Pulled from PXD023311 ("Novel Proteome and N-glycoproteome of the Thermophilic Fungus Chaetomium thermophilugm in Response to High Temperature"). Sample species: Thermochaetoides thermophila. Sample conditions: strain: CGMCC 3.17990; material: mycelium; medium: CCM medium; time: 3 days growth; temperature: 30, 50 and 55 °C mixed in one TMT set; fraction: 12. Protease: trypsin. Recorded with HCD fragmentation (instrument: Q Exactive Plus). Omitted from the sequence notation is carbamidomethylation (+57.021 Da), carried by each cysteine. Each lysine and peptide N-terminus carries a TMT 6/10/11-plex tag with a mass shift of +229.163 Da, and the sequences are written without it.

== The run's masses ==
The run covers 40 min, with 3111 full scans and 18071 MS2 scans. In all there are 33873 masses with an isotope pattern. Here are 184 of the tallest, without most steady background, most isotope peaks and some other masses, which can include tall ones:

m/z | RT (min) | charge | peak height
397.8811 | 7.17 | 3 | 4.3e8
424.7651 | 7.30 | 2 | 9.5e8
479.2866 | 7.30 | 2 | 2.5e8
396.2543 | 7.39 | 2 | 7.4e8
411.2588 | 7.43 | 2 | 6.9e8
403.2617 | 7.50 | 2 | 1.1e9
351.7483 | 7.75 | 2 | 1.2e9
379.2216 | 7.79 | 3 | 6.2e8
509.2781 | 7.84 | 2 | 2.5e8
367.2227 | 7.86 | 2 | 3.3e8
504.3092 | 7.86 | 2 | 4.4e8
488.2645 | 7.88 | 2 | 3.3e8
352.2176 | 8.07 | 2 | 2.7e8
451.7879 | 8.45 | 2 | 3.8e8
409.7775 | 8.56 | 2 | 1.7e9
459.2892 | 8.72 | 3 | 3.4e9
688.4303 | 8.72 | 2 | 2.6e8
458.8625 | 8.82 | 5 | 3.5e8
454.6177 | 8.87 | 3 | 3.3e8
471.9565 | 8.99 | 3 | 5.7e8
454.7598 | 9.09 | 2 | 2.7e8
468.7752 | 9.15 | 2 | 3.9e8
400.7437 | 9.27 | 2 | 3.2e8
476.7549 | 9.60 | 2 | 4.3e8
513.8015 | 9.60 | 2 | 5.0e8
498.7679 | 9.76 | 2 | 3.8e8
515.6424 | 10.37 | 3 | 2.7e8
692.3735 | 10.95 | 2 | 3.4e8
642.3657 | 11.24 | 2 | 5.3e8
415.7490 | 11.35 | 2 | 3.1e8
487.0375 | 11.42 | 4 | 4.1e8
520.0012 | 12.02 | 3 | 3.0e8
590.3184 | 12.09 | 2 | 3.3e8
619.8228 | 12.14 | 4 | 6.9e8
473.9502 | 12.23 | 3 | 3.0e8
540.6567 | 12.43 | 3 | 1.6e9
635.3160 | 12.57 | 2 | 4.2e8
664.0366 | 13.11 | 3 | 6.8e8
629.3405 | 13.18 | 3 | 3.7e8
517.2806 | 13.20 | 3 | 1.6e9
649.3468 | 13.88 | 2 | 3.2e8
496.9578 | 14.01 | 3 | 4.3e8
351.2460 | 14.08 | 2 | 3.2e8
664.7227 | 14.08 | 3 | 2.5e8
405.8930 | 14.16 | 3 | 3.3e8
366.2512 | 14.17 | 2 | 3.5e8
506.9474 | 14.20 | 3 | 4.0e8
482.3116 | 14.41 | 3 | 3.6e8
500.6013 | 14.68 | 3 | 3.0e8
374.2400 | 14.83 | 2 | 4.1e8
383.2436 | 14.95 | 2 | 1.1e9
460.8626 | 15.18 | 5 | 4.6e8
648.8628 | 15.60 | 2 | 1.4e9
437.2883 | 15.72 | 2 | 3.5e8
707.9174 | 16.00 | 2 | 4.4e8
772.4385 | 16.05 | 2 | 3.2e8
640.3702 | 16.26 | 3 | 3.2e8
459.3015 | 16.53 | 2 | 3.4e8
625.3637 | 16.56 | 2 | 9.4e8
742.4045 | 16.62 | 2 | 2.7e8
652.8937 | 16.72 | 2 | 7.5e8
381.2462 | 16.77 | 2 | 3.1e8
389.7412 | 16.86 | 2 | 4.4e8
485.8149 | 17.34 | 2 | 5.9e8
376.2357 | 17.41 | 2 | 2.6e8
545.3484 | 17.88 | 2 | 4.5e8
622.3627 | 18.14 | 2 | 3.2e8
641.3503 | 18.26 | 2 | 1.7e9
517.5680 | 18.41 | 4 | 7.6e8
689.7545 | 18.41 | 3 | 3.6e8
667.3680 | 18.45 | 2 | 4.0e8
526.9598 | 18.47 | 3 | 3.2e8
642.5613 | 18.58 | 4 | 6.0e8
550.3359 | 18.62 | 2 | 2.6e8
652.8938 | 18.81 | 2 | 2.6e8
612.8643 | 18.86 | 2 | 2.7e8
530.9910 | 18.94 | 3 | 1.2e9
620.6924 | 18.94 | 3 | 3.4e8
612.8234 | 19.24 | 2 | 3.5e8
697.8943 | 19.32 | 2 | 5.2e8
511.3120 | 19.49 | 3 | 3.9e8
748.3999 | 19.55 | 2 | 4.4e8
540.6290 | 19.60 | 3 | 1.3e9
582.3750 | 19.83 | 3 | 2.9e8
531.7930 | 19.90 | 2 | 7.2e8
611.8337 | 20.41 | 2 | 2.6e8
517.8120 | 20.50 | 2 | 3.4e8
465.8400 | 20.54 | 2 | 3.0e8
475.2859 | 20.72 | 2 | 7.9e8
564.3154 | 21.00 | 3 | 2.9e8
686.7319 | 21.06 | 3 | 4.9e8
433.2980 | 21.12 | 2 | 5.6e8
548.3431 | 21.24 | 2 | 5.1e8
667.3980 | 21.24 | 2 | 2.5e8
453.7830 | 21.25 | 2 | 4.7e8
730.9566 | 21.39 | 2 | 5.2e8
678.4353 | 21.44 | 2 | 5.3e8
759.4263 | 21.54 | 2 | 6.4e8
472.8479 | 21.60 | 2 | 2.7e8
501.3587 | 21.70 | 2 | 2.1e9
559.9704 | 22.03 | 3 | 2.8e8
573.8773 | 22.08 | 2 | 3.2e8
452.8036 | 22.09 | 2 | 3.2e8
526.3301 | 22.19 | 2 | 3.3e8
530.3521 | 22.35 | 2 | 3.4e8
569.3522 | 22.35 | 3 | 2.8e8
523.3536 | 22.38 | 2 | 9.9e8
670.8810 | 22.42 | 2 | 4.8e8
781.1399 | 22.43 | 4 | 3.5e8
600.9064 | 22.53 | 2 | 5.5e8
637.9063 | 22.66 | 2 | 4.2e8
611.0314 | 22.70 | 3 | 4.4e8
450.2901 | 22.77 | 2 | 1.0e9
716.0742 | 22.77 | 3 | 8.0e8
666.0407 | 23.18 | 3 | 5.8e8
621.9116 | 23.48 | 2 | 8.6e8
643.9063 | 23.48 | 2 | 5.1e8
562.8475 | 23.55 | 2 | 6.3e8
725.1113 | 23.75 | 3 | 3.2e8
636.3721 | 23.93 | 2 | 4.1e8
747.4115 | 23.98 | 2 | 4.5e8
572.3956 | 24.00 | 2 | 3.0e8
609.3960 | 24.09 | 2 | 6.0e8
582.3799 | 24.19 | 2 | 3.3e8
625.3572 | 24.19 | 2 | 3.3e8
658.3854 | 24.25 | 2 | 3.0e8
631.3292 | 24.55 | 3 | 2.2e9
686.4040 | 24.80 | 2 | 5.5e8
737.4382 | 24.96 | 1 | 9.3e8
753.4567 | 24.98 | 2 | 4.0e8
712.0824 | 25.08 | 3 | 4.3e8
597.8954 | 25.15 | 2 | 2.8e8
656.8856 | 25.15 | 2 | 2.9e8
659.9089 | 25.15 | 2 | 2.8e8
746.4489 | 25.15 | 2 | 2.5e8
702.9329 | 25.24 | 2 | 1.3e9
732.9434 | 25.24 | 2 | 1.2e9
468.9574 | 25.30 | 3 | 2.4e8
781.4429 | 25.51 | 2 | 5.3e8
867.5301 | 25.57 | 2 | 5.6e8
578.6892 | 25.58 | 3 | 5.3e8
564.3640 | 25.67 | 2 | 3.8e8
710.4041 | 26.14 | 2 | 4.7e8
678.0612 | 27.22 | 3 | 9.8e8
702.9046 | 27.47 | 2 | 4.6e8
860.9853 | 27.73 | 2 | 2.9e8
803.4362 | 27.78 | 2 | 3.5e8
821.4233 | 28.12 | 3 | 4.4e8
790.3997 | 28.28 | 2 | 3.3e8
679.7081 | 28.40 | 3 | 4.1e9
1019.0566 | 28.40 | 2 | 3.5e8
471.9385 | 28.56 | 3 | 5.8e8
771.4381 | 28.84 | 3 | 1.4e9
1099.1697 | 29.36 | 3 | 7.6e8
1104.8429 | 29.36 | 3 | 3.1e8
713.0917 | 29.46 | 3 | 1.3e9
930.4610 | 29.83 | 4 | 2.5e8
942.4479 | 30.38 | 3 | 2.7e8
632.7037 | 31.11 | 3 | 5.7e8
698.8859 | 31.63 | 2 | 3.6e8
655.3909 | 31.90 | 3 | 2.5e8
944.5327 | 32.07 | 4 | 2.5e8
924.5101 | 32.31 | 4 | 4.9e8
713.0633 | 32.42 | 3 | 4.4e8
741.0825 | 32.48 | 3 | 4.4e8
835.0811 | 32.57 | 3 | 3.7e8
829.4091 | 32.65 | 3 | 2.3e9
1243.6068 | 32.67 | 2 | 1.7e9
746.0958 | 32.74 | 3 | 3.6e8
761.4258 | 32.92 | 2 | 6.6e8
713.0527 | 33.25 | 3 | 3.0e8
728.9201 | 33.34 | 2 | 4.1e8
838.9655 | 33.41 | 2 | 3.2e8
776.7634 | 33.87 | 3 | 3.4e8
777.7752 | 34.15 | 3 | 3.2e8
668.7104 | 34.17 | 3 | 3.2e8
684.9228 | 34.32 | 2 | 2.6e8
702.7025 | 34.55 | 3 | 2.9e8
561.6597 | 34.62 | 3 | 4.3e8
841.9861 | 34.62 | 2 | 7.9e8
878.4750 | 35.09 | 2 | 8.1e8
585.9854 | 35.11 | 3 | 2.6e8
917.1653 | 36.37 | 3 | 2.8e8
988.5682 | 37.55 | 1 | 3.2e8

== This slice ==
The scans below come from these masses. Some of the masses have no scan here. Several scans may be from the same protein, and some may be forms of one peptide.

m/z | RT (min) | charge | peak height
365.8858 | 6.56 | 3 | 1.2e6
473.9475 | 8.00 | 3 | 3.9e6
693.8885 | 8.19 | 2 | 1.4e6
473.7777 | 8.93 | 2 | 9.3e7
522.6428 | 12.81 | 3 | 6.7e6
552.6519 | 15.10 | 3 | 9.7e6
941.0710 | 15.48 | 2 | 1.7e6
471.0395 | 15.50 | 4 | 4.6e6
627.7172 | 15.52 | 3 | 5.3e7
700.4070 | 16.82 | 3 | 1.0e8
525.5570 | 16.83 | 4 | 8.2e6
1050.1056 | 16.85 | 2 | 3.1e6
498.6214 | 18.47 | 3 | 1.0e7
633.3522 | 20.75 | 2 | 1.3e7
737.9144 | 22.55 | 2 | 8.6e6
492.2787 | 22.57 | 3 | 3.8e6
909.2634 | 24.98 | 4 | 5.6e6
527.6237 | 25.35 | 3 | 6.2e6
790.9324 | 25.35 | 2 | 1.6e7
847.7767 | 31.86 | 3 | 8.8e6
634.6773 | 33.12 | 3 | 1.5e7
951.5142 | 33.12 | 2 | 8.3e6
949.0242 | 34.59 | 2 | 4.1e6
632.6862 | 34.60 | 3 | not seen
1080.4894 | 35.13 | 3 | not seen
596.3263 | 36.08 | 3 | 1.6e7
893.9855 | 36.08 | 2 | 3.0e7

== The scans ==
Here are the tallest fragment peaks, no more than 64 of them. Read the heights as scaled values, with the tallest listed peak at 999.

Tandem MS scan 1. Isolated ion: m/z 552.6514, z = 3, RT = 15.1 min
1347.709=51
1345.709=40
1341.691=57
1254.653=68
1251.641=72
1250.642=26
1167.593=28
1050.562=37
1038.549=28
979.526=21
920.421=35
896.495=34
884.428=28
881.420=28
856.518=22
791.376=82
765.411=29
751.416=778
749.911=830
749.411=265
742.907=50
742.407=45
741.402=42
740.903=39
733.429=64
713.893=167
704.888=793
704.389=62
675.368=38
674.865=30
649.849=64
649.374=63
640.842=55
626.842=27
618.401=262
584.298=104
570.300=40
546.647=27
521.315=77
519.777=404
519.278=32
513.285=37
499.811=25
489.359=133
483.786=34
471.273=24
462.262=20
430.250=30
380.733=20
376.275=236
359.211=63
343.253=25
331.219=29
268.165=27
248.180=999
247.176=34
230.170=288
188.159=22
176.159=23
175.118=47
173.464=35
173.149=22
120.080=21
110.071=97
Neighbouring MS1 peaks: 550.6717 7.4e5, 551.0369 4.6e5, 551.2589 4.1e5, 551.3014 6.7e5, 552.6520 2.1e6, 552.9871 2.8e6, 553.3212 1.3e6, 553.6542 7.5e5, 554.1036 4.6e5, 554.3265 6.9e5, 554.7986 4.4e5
Ranking: no confident match

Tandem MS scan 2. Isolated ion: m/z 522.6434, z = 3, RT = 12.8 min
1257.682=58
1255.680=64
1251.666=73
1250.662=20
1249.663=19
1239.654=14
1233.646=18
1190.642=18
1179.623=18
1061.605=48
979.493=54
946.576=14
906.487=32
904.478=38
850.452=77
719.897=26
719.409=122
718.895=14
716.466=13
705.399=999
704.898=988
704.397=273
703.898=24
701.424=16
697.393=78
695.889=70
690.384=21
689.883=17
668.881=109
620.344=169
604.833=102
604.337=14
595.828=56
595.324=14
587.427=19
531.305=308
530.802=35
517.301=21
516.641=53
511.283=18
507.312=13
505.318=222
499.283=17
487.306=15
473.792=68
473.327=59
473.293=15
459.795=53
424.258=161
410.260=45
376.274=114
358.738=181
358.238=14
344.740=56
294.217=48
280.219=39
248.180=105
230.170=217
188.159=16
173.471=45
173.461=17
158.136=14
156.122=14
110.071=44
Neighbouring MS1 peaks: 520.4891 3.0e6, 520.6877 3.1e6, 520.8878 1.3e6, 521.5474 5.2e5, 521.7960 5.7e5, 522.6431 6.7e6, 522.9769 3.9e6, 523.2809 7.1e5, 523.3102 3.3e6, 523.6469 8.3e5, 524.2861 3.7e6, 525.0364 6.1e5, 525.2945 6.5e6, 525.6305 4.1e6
Ranking:
1. KEMVDEK (99%)
Peak annotations: 230.170 (whole tag), 294.217 (b1++), 358.738 (b2++), 376.274 (y1+), 424.258 (b3++), 473.792 (b4++), 487.306 (y2-H2O+), 505.318 (y2+), 516.641 (parent-H2O+++), 531.305 (b5++), 587.427 (b1+), 595.828 (b6++), 620.344 (y3+), 716.466 (b2+), 719.409 (y4+), 850.452 (y5+), 946.576 (b4+), 979.493 (y6+), 1061.605 (b5+), 1190.642 (b6+)

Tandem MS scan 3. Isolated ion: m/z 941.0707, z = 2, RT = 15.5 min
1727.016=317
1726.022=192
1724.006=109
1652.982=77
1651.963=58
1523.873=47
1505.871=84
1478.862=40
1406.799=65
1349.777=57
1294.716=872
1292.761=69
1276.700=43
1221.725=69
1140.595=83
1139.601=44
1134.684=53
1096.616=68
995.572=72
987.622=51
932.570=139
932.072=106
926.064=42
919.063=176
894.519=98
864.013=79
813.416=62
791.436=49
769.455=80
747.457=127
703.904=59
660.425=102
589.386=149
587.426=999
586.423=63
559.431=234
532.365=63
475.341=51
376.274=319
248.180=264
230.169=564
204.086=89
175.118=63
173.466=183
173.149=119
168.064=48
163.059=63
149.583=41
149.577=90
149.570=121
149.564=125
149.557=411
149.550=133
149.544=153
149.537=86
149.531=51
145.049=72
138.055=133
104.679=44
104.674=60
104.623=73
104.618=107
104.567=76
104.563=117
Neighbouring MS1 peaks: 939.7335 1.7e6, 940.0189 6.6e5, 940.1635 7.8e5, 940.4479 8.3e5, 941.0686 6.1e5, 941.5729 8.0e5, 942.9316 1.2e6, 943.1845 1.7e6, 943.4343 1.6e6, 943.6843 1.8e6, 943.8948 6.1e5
Ranking:
1. KPTTTFSAGGVK (99%)
Peak annotations: 230.169 (whole tag), 376.274 (y1+), 475.341 (y2+), 532.365 (y3+), 559.431 (a1+), 587.426 (b1+), 589.386 (y4+), 660.425 (y5+), 703.904 (b10++), 747.457 (y6+), 894.519 (y7+), 932.072 (parent-H2O++), 932.570 (parent-H2O++ isotope), 987.622 (b5+), 995.572 (y8+), 1096.616 (y9+), 1134.684 (b6+), 1221.725 (b7+), 1276.700 (y11-H2O+), 1292.761 (b8+), 1294.716 (y11+), 1349.777 (b9+), 1406.799 (b10+), 1505.871 (b11+)

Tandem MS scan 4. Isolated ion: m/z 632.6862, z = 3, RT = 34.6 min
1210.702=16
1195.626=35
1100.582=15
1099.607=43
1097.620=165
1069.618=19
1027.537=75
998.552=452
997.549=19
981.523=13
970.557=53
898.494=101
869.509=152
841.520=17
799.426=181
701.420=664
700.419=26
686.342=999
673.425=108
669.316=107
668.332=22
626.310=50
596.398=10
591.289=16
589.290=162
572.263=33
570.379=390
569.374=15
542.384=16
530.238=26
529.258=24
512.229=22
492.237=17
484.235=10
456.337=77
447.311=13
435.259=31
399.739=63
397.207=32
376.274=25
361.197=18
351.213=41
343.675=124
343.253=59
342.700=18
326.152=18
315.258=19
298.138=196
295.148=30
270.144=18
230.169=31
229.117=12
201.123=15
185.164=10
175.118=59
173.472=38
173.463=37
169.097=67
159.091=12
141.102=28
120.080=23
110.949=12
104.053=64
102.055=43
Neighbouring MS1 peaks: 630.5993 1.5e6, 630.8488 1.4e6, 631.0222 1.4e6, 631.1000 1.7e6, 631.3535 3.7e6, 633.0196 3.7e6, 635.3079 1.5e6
Ranking:
1. LINMPAEVIPPMWR (99%)
Peak annotations: 102.055 (imm(E)), 104.053 (imm(M)), 141.102 (int PA-CO), 159.091 (imm(W)), 169.097 (int PA), 175.118 (y1+), 201.123 (int EV-CO), 229.117 (int EV), 230.169 (whole tag), 295.148 (y4++), 298.138 (int PAE), 315.258 (a1+), 326.152 (int PPM), 343.253 (b1+), 343.675 (y5++), 361.197 (y2+), 397.207 (int PAEV), 456.337 (b2+), 492.237 (y3+), 512.229 (int PPMW), 542.384 (a3+), 570.379 (b3+), 572.263 (y4-NH3+), 589.290 (y4+), 669.316 (y5-NH3+), 673.425 (a4+), 686.342 (y5+), 701.420 (b4+), 799.426 (y6+), 869.509 (b6+), 898.494 (y7+), 970.557 (a7+), 981.523 (b7-NH3+), 998.552 (b7+), 1027.537 (y8+), 1069.618 (a8+), 1097.620 (b8+), 1195.626 (y10+), 1210.702 (b9+)

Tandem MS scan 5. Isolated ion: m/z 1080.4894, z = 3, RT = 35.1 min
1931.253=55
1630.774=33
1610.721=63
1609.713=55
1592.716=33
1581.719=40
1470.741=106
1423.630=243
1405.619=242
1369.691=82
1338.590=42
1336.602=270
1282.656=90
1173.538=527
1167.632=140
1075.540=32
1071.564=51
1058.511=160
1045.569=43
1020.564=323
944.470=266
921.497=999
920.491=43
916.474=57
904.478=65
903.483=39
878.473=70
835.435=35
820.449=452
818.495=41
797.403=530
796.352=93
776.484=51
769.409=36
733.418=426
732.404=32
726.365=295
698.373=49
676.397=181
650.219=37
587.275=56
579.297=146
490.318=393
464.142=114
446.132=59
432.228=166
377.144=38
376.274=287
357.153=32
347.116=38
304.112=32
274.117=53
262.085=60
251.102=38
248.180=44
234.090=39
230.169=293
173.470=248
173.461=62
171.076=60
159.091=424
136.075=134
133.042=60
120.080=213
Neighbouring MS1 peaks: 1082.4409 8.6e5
Ranking:
1. SDFFAFNDYSWCTSDFVTSGWNK (90%)
Peak annotations: 120.080 (imm(F)), 133.042 (imm(C(cam))), 136.075 (imm(Y)), 159.091 (imm(W)), 230.169 (whole tag), 234.090 (int CT-CO), 251.102 (int YS), 262.085 (int CT), 274.117 (int SW), 304.112 (int TSD), 347.116 (int WC), 376.274 (y1+), 377.144 (int FND), 432.228 (b2+), 464.142 (int CTSD), 490.318 (y2+), 579.297 (b3+), 676.397 (y3+), 698.373 (a4+), 726.365 (b4+), 733.418 (y4+), 769.409 (a5+), 797.403 (b5+), 820.449 (y5+), 903.483 (y6-H2O+), 904.478 (y6-NH3+), 916.474 (a6+), 921.497 (y6+), 944.470 (b6+), 1020.564 (y7+), 1058.511 (b7+), 1167.632 (y8+), 1173.538 (b8+), 1282.656 (y9+), 1336.602 (b9+), 1369.691 (y10+), 1405.619 (b10-H2O+), 1423.630 (b10+), 1470.741 (y11+), 1581.719 (a11+), 1609.713 (b11+), 1610.721 (b11+ isotope), 1630.774 (y12+)

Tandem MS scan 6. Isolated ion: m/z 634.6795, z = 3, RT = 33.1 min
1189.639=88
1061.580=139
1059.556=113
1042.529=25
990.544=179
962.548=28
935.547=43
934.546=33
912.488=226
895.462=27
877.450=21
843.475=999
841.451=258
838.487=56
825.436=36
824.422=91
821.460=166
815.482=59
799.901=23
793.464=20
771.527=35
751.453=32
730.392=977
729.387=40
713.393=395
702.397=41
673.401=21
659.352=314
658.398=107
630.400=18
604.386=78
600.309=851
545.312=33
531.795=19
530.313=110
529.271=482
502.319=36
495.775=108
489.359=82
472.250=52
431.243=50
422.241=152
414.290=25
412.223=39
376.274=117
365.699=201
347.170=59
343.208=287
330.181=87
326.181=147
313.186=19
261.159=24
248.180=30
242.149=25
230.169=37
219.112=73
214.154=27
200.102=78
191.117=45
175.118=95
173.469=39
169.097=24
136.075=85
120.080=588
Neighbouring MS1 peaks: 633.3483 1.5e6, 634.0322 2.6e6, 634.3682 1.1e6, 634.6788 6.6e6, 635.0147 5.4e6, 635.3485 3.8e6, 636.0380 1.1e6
Ranking:
1. SNVEALFAQIAGEPAR (99%)
Peak annotations: 120.080 (imm(F)), 169.097 (int PA), 175.118 (y1+), 191.117 (int FA-CO), 200.102 (int AQ), 214.154 (int QI-CO), 219.112 (int FA), 230.169 (whole tag), 242.149 (int QI), 261.159 (int LF), 313.186 (int AQI), 326.181 (y3-NH3+), 343.208 (y3+), 347.170 (int FAQ), 412.223 (y8-H2O++), 431.243 (b2+), 472.250 (y4+), 502.319 (a3+), 529.271 (y5+), 530.313 (b3+), 600.309 (y6+), 659.352 (b4+), 702.397 (a5+), 713.393 (y7+), 730.392 (b5+), 815.482 (a6+), 824.422 (y8-NH3+), 841.451 (y8+), 843.475 (b6+), 895.462 (y9-NH3+), 912.488 (y9+), 962.548 (a7+), 990.544 (b7+), 1042.529 (y10-NH3+), 1059.556 (y10+), 1061.580 (b8+), 1189.639 (b9+)

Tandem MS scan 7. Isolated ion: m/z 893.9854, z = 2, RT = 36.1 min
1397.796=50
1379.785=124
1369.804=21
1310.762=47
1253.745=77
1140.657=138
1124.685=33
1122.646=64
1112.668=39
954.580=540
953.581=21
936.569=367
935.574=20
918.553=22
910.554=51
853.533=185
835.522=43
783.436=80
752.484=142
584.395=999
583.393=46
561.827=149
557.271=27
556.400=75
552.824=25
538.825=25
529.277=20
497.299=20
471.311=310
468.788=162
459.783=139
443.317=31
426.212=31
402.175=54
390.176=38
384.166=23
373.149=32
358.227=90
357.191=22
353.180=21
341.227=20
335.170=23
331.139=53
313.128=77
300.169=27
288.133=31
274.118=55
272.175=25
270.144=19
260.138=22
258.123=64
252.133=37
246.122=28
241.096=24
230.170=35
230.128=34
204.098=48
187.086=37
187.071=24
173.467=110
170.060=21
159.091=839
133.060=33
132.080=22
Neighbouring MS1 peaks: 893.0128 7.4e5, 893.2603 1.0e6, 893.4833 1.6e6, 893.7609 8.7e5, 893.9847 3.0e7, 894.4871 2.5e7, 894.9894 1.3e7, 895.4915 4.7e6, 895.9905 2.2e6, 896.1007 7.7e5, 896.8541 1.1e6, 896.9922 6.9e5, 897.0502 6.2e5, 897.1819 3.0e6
Ranking:
1. QLIPATTWLGSWAN (99%)
Peak annotations: 133.060 (y1+), 159.091 (imm(W)), 187.071 (y2-NH3+), 204.098 (y2+), 230.128 (int WA-CO), 230.170 (whole tag), 246.122 (int SW-CO), 252.133 (int PAT-H2O), 258.123 (int WA), 260.138 (int TW-CO), 270.144 (int PAT), 272.175 (int WL-CO), 274.118 (int SW), 288.133 (int TW), 300.169 (int WL), 313.128 (int GSW-H2O), 331.139 (int GSW), 357.191 (int WLG), 358.227 (b1+), 373.149 (y3-NH3+), 390.176 (y3+), 402.175 (int GSWA), 443.317 (a2+), 471.311 (b2+), 556.400 (a3+), 557.271 (int PATTW), 584.395 (b3+), 752.484 (b5+), 835.522 (b6-H2O+), 853.533 (b6+), 936.569 (b7-H2O+), 954.580 (b7+), 1112.668 (a8+), 1122.646 (b8-H2O+), 1140.657 (b8+), 1253.745 (b9+), 1310.762 (b10+), 1369.804 (a11+), 1379.785 (b11-H2O+), 1397.796 (b11+)

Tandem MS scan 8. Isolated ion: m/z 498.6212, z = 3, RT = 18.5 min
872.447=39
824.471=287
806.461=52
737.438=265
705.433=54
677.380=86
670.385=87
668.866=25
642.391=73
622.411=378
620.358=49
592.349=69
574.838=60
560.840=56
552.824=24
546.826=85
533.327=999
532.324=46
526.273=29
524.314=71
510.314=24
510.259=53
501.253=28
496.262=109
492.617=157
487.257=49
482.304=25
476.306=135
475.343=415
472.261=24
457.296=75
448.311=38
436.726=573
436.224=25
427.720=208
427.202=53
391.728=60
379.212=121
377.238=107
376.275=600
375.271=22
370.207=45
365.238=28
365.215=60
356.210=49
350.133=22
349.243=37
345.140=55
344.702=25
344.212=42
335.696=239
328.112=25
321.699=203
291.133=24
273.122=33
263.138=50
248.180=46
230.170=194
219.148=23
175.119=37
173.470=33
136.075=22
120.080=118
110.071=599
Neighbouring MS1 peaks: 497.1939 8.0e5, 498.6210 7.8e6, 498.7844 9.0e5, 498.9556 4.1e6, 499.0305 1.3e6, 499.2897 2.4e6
Ranking:
1. FVGHSDFVK (99%)
Peak annotations: 110.071 (imm(H)), 120.080 (imm(F)), 230.170 (whole tag), 335.696 (b4++), 349.243 (a1+), 350.133 (int SDF), 370.207 (b5-H2O++), 376.275 (y1+), 377.238 (b1+), 379.212 (b5++), 427.720 (b6-H2O++), 436.726 (b6++), 448.311 (a2+), 472.261 (y6-H2O++), 475.343 (y2+), 476.306 (b2+), 492.617 (parent-H2O+++), 501.253 (b7-H2O++), 510.259 (b7++), 533.327 (b3+), 622.411 (y3+), 642.391 (a4+), 670.385 (b4+), 737.438 (y4+), 806.461 (y5-H2O+), 824.471 (y5+), 872.447 (b6+)

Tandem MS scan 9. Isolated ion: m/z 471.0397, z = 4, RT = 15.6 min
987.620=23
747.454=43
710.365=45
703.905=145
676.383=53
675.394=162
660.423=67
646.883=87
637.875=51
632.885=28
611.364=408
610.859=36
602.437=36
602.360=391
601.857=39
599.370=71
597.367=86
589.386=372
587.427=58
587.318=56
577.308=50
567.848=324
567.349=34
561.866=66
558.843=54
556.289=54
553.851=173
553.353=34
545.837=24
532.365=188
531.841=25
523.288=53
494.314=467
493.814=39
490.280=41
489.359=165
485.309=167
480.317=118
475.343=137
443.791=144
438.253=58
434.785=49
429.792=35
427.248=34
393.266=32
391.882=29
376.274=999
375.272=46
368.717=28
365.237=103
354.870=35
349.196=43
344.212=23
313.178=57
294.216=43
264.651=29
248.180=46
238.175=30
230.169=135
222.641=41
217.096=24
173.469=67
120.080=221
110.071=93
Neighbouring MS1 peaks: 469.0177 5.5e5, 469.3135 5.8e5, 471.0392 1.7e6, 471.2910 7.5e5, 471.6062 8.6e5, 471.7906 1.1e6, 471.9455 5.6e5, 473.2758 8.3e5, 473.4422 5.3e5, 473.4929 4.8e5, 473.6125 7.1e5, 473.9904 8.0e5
Same neutral mass as scan 3, in a different charge state and at about the same time. Recurring here: scan 3's b5+, b10++, y1+, y2+, y3+, y4+, y5+ and y6+.
Ranking:
1. KPTTTFSAGGVK (99%)
Peak annotations: 120.080 (imm(F)), 230.169 (whole tag), 238.175 (y2++), 294.216 (b1++), 376.274 (y1+), 393.266 (b3++), 434.785 (b4-H2O++), 443.791 (b4++), 475.343 (y2+), 485.309 (b5-H2O++), 494.314 (b5++), 532.365 (y3+), 558.843 (b6-H2O++), 567.848 (b6++), 587.427 (b1+), 589.386 (y4+), 602.360 (b7-H2O++), 611.364 (b7++), 637.875 (b8-H2O++), 646.883 (b8++), 660.423 (y5+), 675.394 (b9++), 703.905 (b10++), 747.454 (y6+), 987.620 (b5+)

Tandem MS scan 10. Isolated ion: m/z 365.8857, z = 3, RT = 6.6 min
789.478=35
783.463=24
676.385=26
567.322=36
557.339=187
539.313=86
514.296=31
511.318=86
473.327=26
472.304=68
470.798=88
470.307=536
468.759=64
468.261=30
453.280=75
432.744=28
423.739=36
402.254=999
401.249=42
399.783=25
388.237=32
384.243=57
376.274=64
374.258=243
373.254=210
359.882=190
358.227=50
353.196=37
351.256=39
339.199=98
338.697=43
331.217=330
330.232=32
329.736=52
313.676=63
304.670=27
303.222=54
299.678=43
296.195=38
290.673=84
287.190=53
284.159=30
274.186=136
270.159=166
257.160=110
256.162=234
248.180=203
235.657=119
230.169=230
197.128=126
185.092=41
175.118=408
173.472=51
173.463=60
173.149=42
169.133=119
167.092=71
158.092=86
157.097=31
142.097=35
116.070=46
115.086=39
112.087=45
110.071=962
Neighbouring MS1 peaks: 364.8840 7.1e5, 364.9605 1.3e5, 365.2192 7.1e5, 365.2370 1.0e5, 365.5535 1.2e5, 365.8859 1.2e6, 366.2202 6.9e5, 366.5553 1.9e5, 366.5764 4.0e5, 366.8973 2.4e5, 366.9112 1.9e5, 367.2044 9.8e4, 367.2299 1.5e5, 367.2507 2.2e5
Ranking:
1. TAHSPVVR (99%)
Peak annotations: 110.071 (imm(H)), 112.087 (imm(R-NH3)), 157.097 (int SP-CO), 158.092 (y1-NH3+), 169.133 (int PV-CO), 175.118 (y1+), 185.092 (int SP), 197.128 (int PV), 230.169 (whole tag), 235.657 (y4++), 257.160 (y2-NH3+), 270.159 (b3++), 274.186 (y2+), 284.159 (int SPV), 296.195 (int PVV), 303.222 (a1+), 304.670 (b4-H2O++), 313.676 (b4++), 331.217 (b1+), 338.697 (y6-H2O++), 353.196 (b5-H2O++), 359.882 (parent-H2O+++), 373.254 (y3+), 374.258 (a2+), 384.243 (b2-H2O+), 402.254 (b2+), 453.280 (y4-NH3+), 470.307 (y4+), 511.318 (a3+), 539.313 (b3+), 557.339 (y5+), 676.385 (y6-H2O+)

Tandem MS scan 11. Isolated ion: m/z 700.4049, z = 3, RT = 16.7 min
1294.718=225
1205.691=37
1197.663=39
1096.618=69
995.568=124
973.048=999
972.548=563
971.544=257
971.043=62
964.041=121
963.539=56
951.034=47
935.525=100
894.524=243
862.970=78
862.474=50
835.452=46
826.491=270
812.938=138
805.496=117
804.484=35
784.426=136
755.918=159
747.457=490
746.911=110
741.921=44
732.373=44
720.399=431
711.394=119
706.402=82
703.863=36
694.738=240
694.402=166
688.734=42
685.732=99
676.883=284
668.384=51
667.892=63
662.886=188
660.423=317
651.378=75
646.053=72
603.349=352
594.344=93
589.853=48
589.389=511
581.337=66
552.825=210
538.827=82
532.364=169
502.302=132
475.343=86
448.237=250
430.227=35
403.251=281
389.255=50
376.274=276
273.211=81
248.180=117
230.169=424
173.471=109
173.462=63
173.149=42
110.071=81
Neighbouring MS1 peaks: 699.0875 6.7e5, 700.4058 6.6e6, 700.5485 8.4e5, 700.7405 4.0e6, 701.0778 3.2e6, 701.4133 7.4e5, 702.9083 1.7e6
Relative to scan 9, the neutral mass is about 218.06 Da heavier. Recurring here: that scan's y1+, y2+, y3+, y4+, y5+ and y6+. Shifted by that mass, divided by the ion's charge: that scan's b1+ to 805.496 (b2+ here), b1++ to 403.251 (b2++ here), b3++ to 502.302 (b4++ here), b4++ to 552.825 (b5++ here), b5+ to 1205.691 (b6+ here).
Ranking:
1. W[Dioxidation]KPTTTFSAGGVK (90%)
Peak annotations: 230.169 (whole tag), 376.274 (y1+), 403.251 (b2++), 448.237 (b1+), 475.343 (y2+), 502.302 (b4++), 532.364 (y3+), 552.825 (b5++), 589.389 (y4+), 594.344 (b6-H2O++), 603.349 (b6++), 660.423 (y5+), 676.883 (b7++), 694.402 (parent-H2O+++), 694.738 (parent-NH3+++), 711.394 (b8-H2O++), 720.399 (b8++), 746.911 (b9-H2O++), 747.457 (y6+), 755.918 (b9++), 784.426 (b10++), 805.496 (b2+), 812.938 (b11++), 826.491 (y12++), 862.474 (b12++), 862.970 (b12++ isotope), 894.524 (y7+), 995.568 (y8+), 1096.618 (y9+), 1197.663 (y10+), 1205.691 (b6+), 1294.718 (y11+)

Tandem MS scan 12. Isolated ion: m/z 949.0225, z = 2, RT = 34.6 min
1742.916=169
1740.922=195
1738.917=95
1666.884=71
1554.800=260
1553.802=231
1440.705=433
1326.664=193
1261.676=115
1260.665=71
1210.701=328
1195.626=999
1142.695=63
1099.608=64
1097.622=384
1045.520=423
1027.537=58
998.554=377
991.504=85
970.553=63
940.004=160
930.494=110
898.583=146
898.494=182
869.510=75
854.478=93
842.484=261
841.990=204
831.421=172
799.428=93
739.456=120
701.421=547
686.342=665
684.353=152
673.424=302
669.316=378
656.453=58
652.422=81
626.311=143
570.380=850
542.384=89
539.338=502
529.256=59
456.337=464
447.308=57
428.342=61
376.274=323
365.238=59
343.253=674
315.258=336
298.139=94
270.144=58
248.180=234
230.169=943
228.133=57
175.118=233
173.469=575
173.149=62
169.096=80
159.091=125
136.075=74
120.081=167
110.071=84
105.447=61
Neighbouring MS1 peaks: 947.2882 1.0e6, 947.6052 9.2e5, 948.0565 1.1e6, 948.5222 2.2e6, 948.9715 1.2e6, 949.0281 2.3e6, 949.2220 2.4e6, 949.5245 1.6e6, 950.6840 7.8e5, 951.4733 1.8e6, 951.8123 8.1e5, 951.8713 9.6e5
Ranking:
1. LINMPAEVIPPMWR at M+1 (99%)
Peak annotations: 159.091 (imm(W)), 169.096 (int PA), 175.118 (y1+), 228.133 (int IN), 230.169 (whole tag), 298.139 (int PAE), 315.258 (a1+), 343.253 (b1+), 428.342 (a2+), 456.337 (b2+), 542.384 (a3+), 570.380 (b3+), 669.316 (y5-NH3+), 673.424 (a4+), 686.342 (y5+), 701.421 (b4+), 799.428 (y6+), 869.510 (b6+), 898.494 (y7+), 940.004 (parent-NH3++), 970.553 (a7+), 998.554 (b7+), 1027.537 (y8+), 1097.622 (b8+), 1195.626 (y10+), 1210.701 (b9+), 1326.664 (y11+), 1440.705 (y12+), 1553.802 (y13+), 1554.800 (y13+ isotope)

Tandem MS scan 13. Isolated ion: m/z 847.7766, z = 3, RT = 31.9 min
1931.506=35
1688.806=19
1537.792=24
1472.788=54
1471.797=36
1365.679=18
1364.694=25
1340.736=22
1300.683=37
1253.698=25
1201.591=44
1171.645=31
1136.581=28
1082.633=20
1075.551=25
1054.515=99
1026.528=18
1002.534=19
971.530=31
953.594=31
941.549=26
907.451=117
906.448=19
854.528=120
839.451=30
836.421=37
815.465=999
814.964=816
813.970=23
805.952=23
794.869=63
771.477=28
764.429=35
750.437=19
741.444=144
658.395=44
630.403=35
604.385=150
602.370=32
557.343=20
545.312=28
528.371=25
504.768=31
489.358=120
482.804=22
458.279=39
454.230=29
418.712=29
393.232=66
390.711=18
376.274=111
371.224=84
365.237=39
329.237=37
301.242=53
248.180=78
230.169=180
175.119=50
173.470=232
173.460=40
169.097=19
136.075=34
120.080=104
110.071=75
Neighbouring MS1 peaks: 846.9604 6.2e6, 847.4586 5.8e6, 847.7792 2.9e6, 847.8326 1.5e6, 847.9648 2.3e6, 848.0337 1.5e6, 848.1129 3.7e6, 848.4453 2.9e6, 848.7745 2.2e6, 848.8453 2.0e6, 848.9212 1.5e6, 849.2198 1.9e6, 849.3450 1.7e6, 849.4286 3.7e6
Ranking:
1. YPNTMAFFSGNEVIHDLK (99%)
Peak annotations: 110.071 (imm(H)), 120.080 (imm(F)), 136.075 (imm(Y)), 230.169 (whole tag), 365.237 (a1+), 371.224 (y4++), 376.274 (y1+), 393.232 (b1+), 489.358 (y2+), 604.385 (y3+), 741.444 (y4+), 836.421 (b5+), 854.528 (y5+), 907.451 (b6+), 953.594 (y6+), 1026.528 (y16++), 1054.515 (b7+), 1082.633 (y7+), 1201.591 (b8+), 1253.698 (y9+), 1340.736 (y10+)
Probably mixed in: VESILM[Oxidation]SMPLTAR, charge 2, m/z 846.96; its peaks: 175.119 (y1+), 458.279 (b2+), 545.312 (b3+), 658.395 (b4+), 771.477 (b5+), 1136.581 (b8+), 1364.694 (y12+)

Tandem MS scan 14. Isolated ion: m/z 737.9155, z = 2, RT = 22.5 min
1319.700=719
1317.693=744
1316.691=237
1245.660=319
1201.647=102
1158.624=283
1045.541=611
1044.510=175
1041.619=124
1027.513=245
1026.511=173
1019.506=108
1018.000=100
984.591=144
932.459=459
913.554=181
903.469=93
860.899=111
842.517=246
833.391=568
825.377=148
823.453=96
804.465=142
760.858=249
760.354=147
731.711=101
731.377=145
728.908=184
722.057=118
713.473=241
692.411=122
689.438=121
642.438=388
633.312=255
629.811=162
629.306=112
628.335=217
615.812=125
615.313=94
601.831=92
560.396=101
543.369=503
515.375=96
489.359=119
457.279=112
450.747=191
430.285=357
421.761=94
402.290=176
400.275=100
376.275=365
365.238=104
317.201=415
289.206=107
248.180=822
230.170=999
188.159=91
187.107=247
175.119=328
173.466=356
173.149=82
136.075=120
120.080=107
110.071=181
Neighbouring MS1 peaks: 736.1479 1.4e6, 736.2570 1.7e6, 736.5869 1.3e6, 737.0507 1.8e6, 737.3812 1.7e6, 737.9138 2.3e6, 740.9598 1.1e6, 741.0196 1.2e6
Ranking:
1. SILVAEAAGCVR (99%)
Peak annotations: 175.119 (y1+), 230.170 (whole tag), 289.206 (a1+), 317.201 (b1+), 402.290 (a2+), 430.285 (b2+), 515.375 (a3+), 543.369 (b3+), 633.312 (y6+), 642.438 (b4+), 713.473 (b5+), 728.908 (parent-H2O++), 833.391 (y8+), 842.517 (b6+), 913.554 (b7+), 932.459 (y9+), 984.591 (b8+), 1041.619 (b9+), 1045.541 (y10+), 1158.624 (y11+), 1201.647 (b10+)

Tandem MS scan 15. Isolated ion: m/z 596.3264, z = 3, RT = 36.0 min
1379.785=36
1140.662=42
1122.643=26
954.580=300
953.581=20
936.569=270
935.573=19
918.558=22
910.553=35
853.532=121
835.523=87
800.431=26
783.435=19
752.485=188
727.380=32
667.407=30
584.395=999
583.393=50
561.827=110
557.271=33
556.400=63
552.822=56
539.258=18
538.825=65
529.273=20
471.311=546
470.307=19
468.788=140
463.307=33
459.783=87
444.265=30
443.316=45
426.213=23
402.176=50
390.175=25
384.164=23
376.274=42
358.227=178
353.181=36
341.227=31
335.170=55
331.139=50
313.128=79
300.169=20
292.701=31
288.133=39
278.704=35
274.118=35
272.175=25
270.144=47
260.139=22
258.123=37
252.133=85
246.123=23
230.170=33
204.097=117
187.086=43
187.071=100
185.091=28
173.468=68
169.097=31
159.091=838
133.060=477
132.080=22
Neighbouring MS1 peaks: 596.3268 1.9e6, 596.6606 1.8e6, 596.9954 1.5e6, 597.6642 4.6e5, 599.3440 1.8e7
Same neutral mass as scan 7, in a different charge state and at about the same time. Shared peaks include that scan's b3+, b5+, b6+, b7+, b8+, y1+, y2+ and y3+.
Ranking:
1. QLIPATTWLGSWAN (99%)
Peak annotations: 133.060 (y1+), 159.091 (imm(W)), 169.097 (int PA), 187.071 (y2-NH3+), 204.097 (y2+), 230.170 (whole tag), 246.123 (int SW-CO), 252.133 (int PAT-H2O), 258.123 (int WA), 260.139 (int TW-CO), 270.144 (int PAT), 272.175 (int WL-CO), 274.118 (int SW), 288.133 (int TW), 300.169 (int WL), 313.128 (int GSW-H2O), 331.139 (int GSW), 358.227 (b1+), 390.175 (y3+), 402.176 (int GSWA), 443.316 (a2+), 471.311 (b2+), 556.400 (a3+), 557.271 (int PATTW), 584.395 (b3+), 752.485 (b5+), 835.523 (b6-H2O+), 853.532 (b6+), 936.569 (b7-H2O+), 954.580 (b7+), 1122.643 (b8-H2O+), 1140.662 (b8+), 1379.785 (b11-H2O+)

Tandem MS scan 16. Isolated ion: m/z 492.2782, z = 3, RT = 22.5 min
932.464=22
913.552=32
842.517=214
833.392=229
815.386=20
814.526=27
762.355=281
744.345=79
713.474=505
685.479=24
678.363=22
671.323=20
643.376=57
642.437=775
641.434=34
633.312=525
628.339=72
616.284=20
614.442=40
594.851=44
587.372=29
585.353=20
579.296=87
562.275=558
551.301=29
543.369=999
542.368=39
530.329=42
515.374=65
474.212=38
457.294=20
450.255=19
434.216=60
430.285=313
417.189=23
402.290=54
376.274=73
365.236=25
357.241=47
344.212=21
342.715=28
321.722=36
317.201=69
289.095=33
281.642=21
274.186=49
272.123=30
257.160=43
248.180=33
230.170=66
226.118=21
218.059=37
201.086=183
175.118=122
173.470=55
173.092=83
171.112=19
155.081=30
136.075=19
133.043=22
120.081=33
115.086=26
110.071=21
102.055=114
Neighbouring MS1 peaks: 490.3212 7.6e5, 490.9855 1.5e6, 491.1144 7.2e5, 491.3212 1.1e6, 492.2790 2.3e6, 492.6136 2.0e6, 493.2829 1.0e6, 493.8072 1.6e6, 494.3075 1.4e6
Same neutral mass as scan 14, in a different charge state and at about the same time. Recurring here: that scan's b4+, b5+, b6+, b7+, y1+, y6+, y8+ and y9+.
Ranking:
1. SILVAEAAGCVR (99%)
Peak annotations: 102.055 (imm(E)), 133.043 (imm(C(cam))), 171.112 (int VA), 173.092 (int AE-CO), 175.118 (y1+), 201.086 (int AE), 218.059 (int GC), 230.170 (whole tag), 257.160 (y2-NH3+), 272.123 (int AEA), 274.186 (y2+), 281.642 (y5++), 289.095 (int AGC), 317.201 (b1+), 402.290 (a2+), 417.189 (y3-NH3+), 430.285 (b2+), 434.216 (y3+), 474.212 (y4-NH3+), 515.374 (a3+), 543.369 (b3+), 562.275 (y5+), 614.442 (a4+), 616.284 (y6-NH3+), 633.312 (y6+), 642.437 (b4+), 685.479 (a5+), 713.474 (b5+), 744.345 (y7-H2O+), 762.355 (y7+), 814.526 (a6+), 815.386 (y8-H2O+), 833.392 (y8+), 842.517 (b6+), 913.552 (b7+), 932.464 (y9+)

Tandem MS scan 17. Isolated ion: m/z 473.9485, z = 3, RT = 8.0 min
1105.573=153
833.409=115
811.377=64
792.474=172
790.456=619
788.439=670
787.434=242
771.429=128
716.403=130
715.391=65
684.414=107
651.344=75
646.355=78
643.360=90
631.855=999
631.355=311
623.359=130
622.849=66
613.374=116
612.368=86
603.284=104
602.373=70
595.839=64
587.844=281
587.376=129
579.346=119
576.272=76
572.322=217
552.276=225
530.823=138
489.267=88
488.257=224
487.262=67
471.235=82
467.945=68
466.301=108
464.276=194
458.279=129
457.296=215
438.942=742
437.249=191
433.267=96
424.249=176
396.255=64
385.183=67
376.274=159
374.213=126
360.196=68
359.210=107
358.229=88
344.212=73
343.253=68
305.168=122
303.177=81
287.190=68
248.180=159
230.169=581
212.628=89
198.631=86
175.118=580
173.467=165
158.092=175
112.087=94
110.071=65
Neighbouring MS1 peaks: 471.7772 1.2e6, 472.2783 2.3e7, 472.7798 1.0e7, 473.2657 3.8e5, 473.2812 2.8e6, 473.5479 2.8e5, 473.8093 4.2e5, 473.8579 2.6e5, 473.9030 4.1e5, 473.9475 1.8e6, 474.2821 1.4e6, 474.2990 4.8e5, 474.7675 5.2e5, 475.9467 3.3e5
Ranking:
1. KSGISENAR (99%)
Peak annotations: 112.087 (imm(R-NH3)), 158.092 (y1-NH3+), 175.118 (y1+), 230.169 (whole tag), 360.196 (y3+), 457.296 (b5-H2O++), 466.301 (b5++), 467.945 (parent-H2O+++), 471.235 (y4-H2O+), 530.823 (b6++), 576.272 (y5+), 587.844 (b7++), 623.359 (b8++), 833.409 (y8+)

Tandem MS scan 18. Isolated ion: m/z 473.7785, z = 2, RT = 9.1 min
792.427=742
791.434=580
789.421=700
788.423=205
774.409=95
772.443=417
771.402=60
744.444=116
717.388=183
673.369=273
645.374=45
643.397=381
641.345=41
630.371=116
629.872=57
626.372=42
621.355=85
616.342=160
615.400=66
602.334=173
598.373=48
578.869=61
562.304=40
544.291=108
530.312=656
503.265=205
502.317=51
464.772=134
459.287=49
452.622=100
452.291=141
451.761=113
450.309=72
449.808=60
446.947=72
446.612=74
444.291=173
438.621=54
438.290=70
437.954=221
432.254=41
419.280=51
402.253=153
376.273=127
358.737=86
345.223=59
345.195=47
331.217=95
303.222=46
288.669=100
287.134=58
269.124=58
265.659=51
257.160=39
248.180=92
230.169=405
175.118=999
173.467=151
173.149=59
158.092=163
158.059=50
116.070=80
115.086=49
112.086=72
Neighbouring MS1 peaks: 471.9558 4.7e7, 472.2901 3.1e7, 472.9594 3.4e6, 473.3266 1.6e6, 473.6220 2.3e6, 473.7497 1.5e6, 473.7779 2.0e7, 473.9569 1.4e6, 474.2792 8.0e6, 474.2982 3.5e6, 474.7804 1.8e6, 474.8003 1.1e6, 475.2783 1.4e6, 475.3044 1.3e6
Ranking:
1. TGDVAVR (40%)
Peak annotations: 112.086 (imm(R-NH3)), 158.092 (y1-NH3+), 175.118 (y1+), 230.169 (whole tag), 257.160 (y2-NH3+), 303.222 (a1+), 331.217 (b1+), 345.223 (y3+), 444.291 (y4+), 464.772 (parent-H2O++), 503.265 (b3+), 602.334 (b4+), 616.342 (y6+), 645.374 (a5+), 673.369 (b5+), 744.444 (a6+), 772.443 (b6+)

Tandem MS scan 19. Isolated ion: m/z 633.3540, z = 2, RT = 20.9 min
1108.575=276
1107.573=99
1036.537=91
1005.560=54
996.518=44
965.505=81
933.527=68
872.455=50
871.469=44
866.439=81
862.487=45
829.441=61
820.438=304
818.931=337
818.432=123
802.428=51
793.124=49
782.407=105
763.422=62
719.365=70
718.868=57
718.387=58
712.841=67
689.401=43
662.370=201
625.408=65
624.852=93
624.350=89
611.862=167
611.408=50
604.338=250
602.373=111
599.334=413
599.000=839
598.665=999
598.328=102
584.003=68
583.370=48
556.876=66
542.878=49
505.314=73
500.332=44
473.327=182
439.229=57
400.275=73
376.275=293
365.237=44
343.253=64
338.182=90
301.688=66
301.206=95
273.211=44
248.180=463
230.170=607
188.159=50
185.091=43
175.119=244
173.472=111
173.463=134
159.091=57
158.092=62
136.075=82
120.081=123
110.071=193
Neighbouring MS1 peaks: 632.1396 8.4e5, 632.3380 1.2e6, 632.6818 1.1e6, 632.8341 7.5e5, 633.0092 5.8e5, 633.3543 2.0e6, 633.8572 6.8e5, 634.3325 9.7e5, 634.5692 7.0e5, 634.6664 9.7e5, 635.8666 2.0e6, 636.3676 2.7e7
Ranking:
1. AVFDASLASR (99%)
Peak annotations: 120.081 (imm(F)), 158.092 (y1-NH3+), 175.119 (y1+), 230.170 (whole tag), 273.211 (a1+), 301.206 (b1+), 400.275 (b2+), 604.338 (y6+), 624.350 (parent-H2O++), 624.852 (parent-H2O++ isotope), 662.370 (b4+), 719.365 (y7+), 802.428 (b6-H2O+), 820.438 (b6+), 866.439 (y8+), 933.527 (b7+), 965.505 (y9+)

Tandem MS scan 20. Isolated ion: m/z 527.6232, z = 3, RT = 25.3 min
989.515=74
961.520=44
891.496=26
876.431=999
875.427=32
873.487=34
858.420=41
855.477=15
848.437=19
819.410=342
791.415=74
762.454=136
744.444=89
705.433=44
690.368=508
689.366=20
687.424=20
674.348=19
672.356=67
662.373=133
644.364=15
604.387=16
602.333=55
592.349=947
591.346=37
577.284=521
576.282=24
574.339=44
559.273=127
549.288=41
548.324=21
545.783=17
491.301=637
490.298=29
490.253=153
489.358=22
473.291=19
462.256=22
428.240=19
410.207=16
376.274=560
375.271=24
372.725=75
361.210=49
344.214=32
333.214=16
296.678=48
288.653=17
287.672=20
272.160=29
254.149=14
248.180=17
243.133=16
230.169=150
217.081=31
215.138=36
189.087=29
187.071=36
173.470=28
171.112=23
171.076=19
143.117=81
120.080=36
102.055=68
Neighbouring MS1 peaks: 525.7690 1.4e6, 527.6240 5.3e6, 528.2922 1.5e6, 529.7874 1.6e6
Ranking:
1. MESLEGLTDK (99%)
Peak annotations: 102.055 (imm(E)), 143.117 (int GL-CO), 171.112 (int GL), 187.071 (int EG), 189.087 (int ES-CO), 215.138 (int LT), 217.081 (int ES), 230.169 (whole tag), 243.133 (int LE), 254.149 (int GLT-H2O), 272.160 (int GLT), 287.672 (y3-H2O++), 296.678 (y3++), 333.214 (a1+), 344.214 (y4-H2O++), 361.210 (b1+), 372.725 (y5-H2O++), 376.274 (y1+), 462.256 (a2+), 473.291 (y2-H2O+), 490.253 (b2+), 491.301 (y2+), 549.288 (a3+), 559.273 (b3-H2O+), 574.339 (y3-H2O+), 577.284 (b3+), 592.349 (y3+), 662.373 (a4+), 672.356 (b4-H2O+), 687.424 (y4-H2O+), 690.368 (b4+), 705.433 (y4+), 744.444 (y5-H2O+), 762.454 (y5+), 791.415 (a5+), 819.410 (b5+), 848.437 (a6+), 858.420 (b6-H2O+), 873.487 (y6-H2O+), 876.431 (b6+), 891.496 (y6+), 961.520 (a7+), 989.515 (b7+)

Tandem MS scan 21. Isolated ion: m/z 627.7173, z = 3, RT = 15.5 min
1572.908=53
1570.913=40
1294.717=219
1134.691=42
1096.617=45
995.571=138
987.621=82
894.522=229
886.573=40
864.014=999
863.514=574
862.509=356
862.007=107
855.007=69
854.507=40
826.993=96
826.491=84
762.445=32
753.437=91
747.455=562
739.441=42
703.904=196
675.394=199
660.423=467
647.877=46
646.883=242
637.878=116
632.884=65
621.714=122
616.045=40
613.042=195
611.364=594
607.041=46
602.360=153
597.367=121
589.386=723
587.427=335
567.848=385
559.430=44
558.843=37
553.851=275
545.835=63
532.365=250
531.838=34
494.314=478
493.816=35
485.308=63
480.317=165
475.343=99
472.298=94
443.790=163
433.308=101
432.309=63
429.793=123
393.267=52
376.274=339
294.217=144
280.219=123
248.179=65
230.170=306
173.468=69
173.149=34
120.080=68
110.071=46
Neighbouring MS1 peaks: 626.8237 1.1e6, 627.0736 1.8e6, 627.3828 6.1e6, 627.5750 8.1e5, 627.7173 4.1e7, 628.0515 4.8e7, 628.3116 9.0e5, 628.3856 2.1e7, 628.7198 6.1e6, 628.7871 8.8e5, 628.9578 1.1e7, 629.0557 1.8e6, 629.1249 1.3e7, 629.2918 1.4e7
The same neutral mass as scan 9, at another charge and at about the same time. Shared peaks include that scan's b9++, b10++, y1+, y2+, y3+, y4+, y5+ and y6+.
Ranking:
1. KPTTTFSAGGVK (99%)
Peak annotations: 120.080 (imm(F)), 230.170 (whole tag), 294.217 (b1++), 376.274 (y1+), 393.267 (b3++), 443.790 (b4++), 475.343 (y2+), 485.308 (b5-H2O++), 494.314 (b5++), 532.365 (y3+), 558.843 (b6-H2O++), 559.430 (a1+), 567.848 (b6++), 587.427 (b1+), 589.386 (y4+), 602.360 (b7-H2O++), 611.364 (b7++), 621.714 (parent-H2O+++), 637.878 (b8-H2O++), 646.883 (b8++), 660.423 (y5+), 675.394 (b9++), 703.904 (b10++), 747.455 (y6+), 753.437 (b11++), 886.573 (b4+), 894.522 (y7+), 987.621 (b5+), 995.571 (y8+), 1096.617 (y9+), 1134.691 (b6+), 1294.717 (y11+)

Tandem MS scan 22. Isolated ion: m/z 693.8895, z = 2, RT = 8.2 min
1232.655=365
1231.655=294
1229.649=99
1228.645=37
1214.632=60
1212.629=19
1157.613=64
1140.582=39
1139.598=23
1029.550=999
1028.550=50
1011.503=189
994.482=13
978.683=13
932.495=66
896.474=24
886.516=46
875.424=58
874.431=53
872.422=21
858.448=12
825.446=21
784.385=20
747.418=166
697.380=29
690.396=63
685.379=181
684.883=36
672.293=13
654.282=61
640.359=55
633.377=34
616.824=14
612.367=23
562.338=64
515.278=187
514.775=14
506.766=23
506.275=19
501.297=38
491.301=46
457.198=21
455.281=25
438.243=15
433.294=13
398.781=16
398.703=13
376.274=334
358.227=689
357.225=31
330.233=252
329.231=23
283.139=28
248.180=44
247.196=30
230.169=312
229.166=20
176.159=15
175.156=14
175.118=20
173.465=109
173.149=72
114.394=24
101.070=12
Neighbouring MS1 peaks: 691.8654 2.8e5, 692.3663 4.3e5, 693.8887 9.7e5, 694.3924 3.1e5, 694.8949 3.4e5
Ranking:
1. QPGQGGAADK (99%)
Peak annotations: 101.070 (imm(Q)), 230.169 (whole tag), 283.139 (int PGQ), 330.233 (a1+), 358.227 (b1+), 376.274 (y1+), 438.243 (y7++), 455.281 (b2+), 491.301 (y2+), 506.275 (y9-H2O++), 506.766 (y9-NH3++), 515.278 (y9++), 562.338 (y3+), 612.367 (a4+), 633.377 (y4+), 640.359 (b4+), 684.883 (parent-H2O++), 685.379 (parent-NH3++), 690.396 (y5+), 697.380 (b5+), 747.418 (y6+), 825.446 (b7+), 858.448 (y7-NH3+), 896.474 (b8+), 932.495 (y8+), 994.482 (b9-NH3+), 1011.503 (b9+), 1029.550 (y9+)

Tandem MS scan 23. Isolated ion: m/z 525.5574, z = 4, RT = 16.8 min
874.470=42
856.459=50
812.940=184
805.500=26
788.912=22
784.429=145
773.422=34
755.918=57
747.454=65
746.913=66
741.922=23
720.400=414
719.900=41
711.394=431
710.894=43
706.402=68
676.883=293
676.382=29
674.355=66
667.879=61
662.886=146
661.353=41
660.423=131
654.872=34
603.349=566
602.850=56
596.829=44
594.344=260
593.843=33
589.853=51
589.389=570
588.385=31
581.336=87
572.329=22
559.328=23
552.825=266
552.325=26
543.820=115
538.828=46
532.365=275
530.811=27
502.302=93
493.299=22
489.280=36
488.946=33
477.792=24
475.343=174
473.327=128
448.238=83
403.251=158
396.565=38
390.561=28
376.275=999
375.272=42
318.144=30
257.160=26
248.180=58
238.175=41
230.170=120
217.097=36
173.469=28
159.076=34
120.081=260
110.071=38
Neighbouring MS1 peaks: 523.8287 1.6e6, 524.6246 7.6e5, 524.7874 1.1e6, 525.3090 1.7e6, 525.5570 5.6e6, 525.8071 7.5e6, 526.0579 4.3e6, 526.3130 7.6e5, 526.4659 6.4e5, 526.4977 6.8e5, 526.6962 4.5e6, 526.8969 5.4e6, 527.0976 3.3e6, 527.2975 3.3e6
The same neutral mass as scan 11, in a different charge state and at about the same time. Recurring here: that scan's b10++, b11++, y1+, y2+, y3+, y4+, y5+ and y6+.
Ranking:
1. W[Dioxidation]KPTTTFSAGGVK (90%)
Peak annotations: 120.081 (imm(F)), 159.076 (int SA), 230.170 (whole tag), 238.175 (y2++), 376.275 (y1+), 403.251 (b2++), 448.238 (b1+), 475.343 (y2+), 489.280 (y8-H2O++), 493.299 (b4-H2O++), 502.302 (b4++), 532.365 (y3+), 543.820 (b5-H2O++), 552.825 (b5++), 589.389 (y4+), 594.344 (b6-H2O++), 603.349 (b6++), 660.423 (y5+), 667.879 (b7-H2O++), 676.883 (b7++), 711.394 (b8-H2O++), 720.400 (b8++), 746.913 (b9-H2O++), 747.454 (y6+), 755.918 (b9++), 784.429 (b10++), 805.500 (b2+), 812.940 (b11++)

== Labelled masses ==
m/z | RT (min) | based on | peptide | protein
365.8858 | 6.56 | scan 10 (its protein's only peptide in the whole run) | TAHSPVVR | F-box domain-containing protein (G0SED8) (rests on one peptide)
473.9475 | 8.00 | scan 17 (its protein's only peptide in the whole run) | KSGISENAR | Integral membrane protein (G0SB39) (rests on one peptide)
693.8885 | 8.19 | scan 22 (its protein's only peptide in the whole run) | QPGQGGAADK | Putative pre-mRNA splicing protein (G0S754) (rests on one peptide)
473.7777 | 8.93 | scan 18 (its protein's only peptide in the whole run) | TGDVAVR (only a guess) | Uncharacterized protein (G0SCU3), if the peptide is right (rests on one peptide)
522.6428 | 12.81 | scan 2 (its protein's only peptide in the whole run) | KEMVDEK | Histidine--tRNA ligase, mitochondrial (G0SCM8) (rests on one peptide)
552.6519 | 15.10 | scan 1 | unknown | -
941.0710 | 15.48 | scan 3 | KPTTTFSAGGVK | Putative transporter protein (G0S312)
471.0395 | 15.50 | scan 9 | KPTTTFSAGGVK | Putative transporter protein (G0S312)
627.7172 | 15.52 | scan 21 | KPTTTFSAGGVK | Putative transporter protein (G0S312)
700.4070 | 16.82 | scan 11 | W[Dioxidation]KPTTTFSAGGVK | Putative transporter protein (G0S312)
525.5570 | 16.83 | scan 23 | W[Dioxidation]KPTTTFSAGGVK | Putative transporter protein (G0S312)
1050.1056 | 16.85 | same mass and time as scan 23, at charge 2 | W[Dioxidation]KPTTTFSAGGVK | Putative transporter protein (G0S312)
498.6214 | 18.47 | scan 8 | FVGHSDFVK | Putative transcriptional repressor protein (G0RY49)
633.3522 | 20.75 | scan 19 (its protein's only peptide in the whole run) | AVFDASLASR | Reticulon-like protein (G0S8M4) (rests on one peptide)
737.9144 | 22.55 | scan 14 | SILVAEAAGCVR | Putative transcriptional repressor protein (G0RY49)
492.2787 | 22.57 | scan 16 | SILVAEAAGCVR | Putative transcriptional repressor protein (G0RY49)
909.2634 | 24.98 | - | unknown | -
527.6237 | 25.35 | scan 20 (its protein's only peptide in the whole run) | MESLEGLTDK | NADH dehydrogenase-like protein (G0S1P3) (rests on one peptide)
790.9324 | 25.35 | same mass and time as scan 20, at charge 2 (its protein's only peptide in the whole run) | MESLEGLTDK | NADH dehydrogenase-like protein (G0S1P3) (rests on one peptide)
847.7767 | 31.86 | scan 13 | YPNTMAFFSGNEVIHDLK | 1,3-beta-glucanosyltransferase (G0S6S8)
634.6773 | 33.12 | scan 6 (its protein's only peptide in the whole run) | SNVEALFAQIAGEPAR | Uncharacterized protein (G0S4H1) (rests on one peptide)
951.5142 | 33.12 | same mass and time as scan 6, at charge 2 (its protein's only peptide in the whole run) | SNVEALFAQIAGEPAR | Uncharacterized protein (G0S4H1) (rests on one peptide)
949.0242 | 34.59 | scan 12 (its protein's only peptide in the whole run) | LINMPAEVIPPMWR at M+1 | Protein BCP1 (G0S6D3) (rests on one peptide)
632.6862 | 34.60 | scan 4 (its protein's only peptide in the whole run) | LINMPAEVIPPMWR | Protein BCP1 (G0S6D3) (rests on one peptide)
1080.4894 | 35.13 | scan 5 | SDFFAFNDYSWCTSDFVTSGWNK | 1,3-beta-glucanosyltransferase (G0S6S8)
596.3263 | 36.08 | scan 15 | QLIPATTWLGSWAN | Putative transporter protein (G0S312)
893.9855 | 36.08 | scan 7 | QLIPATTWLGSWAN | Putative transporter protein (G0S312)

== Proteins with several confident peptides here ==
- Scans 3, 7, 9, 11, 15, 21 and 23: 3 peptides of Putative transporter protein (CTHT_0019260, G0S312, Chaetomium thermophilum). These scans cover residues 397-410 and 653-665 of its 680 residues.
- Scans 5 and 13: 2 peptides of 1,3-beta-glucanosyltransferase (CTHT_0035460, G0S6S8, Chaetomium thermophilum). These scans cover residues 152-169 and 226-248 of its 453 residues.
- Scans 8, 14 and 16: 2 peptides of Putative transcriptional repressor protein (CTHT_0005420, G0RY49, Chaetomium thermophilum). These scans cover residues 53-64 and 129-137 of its 397 residues.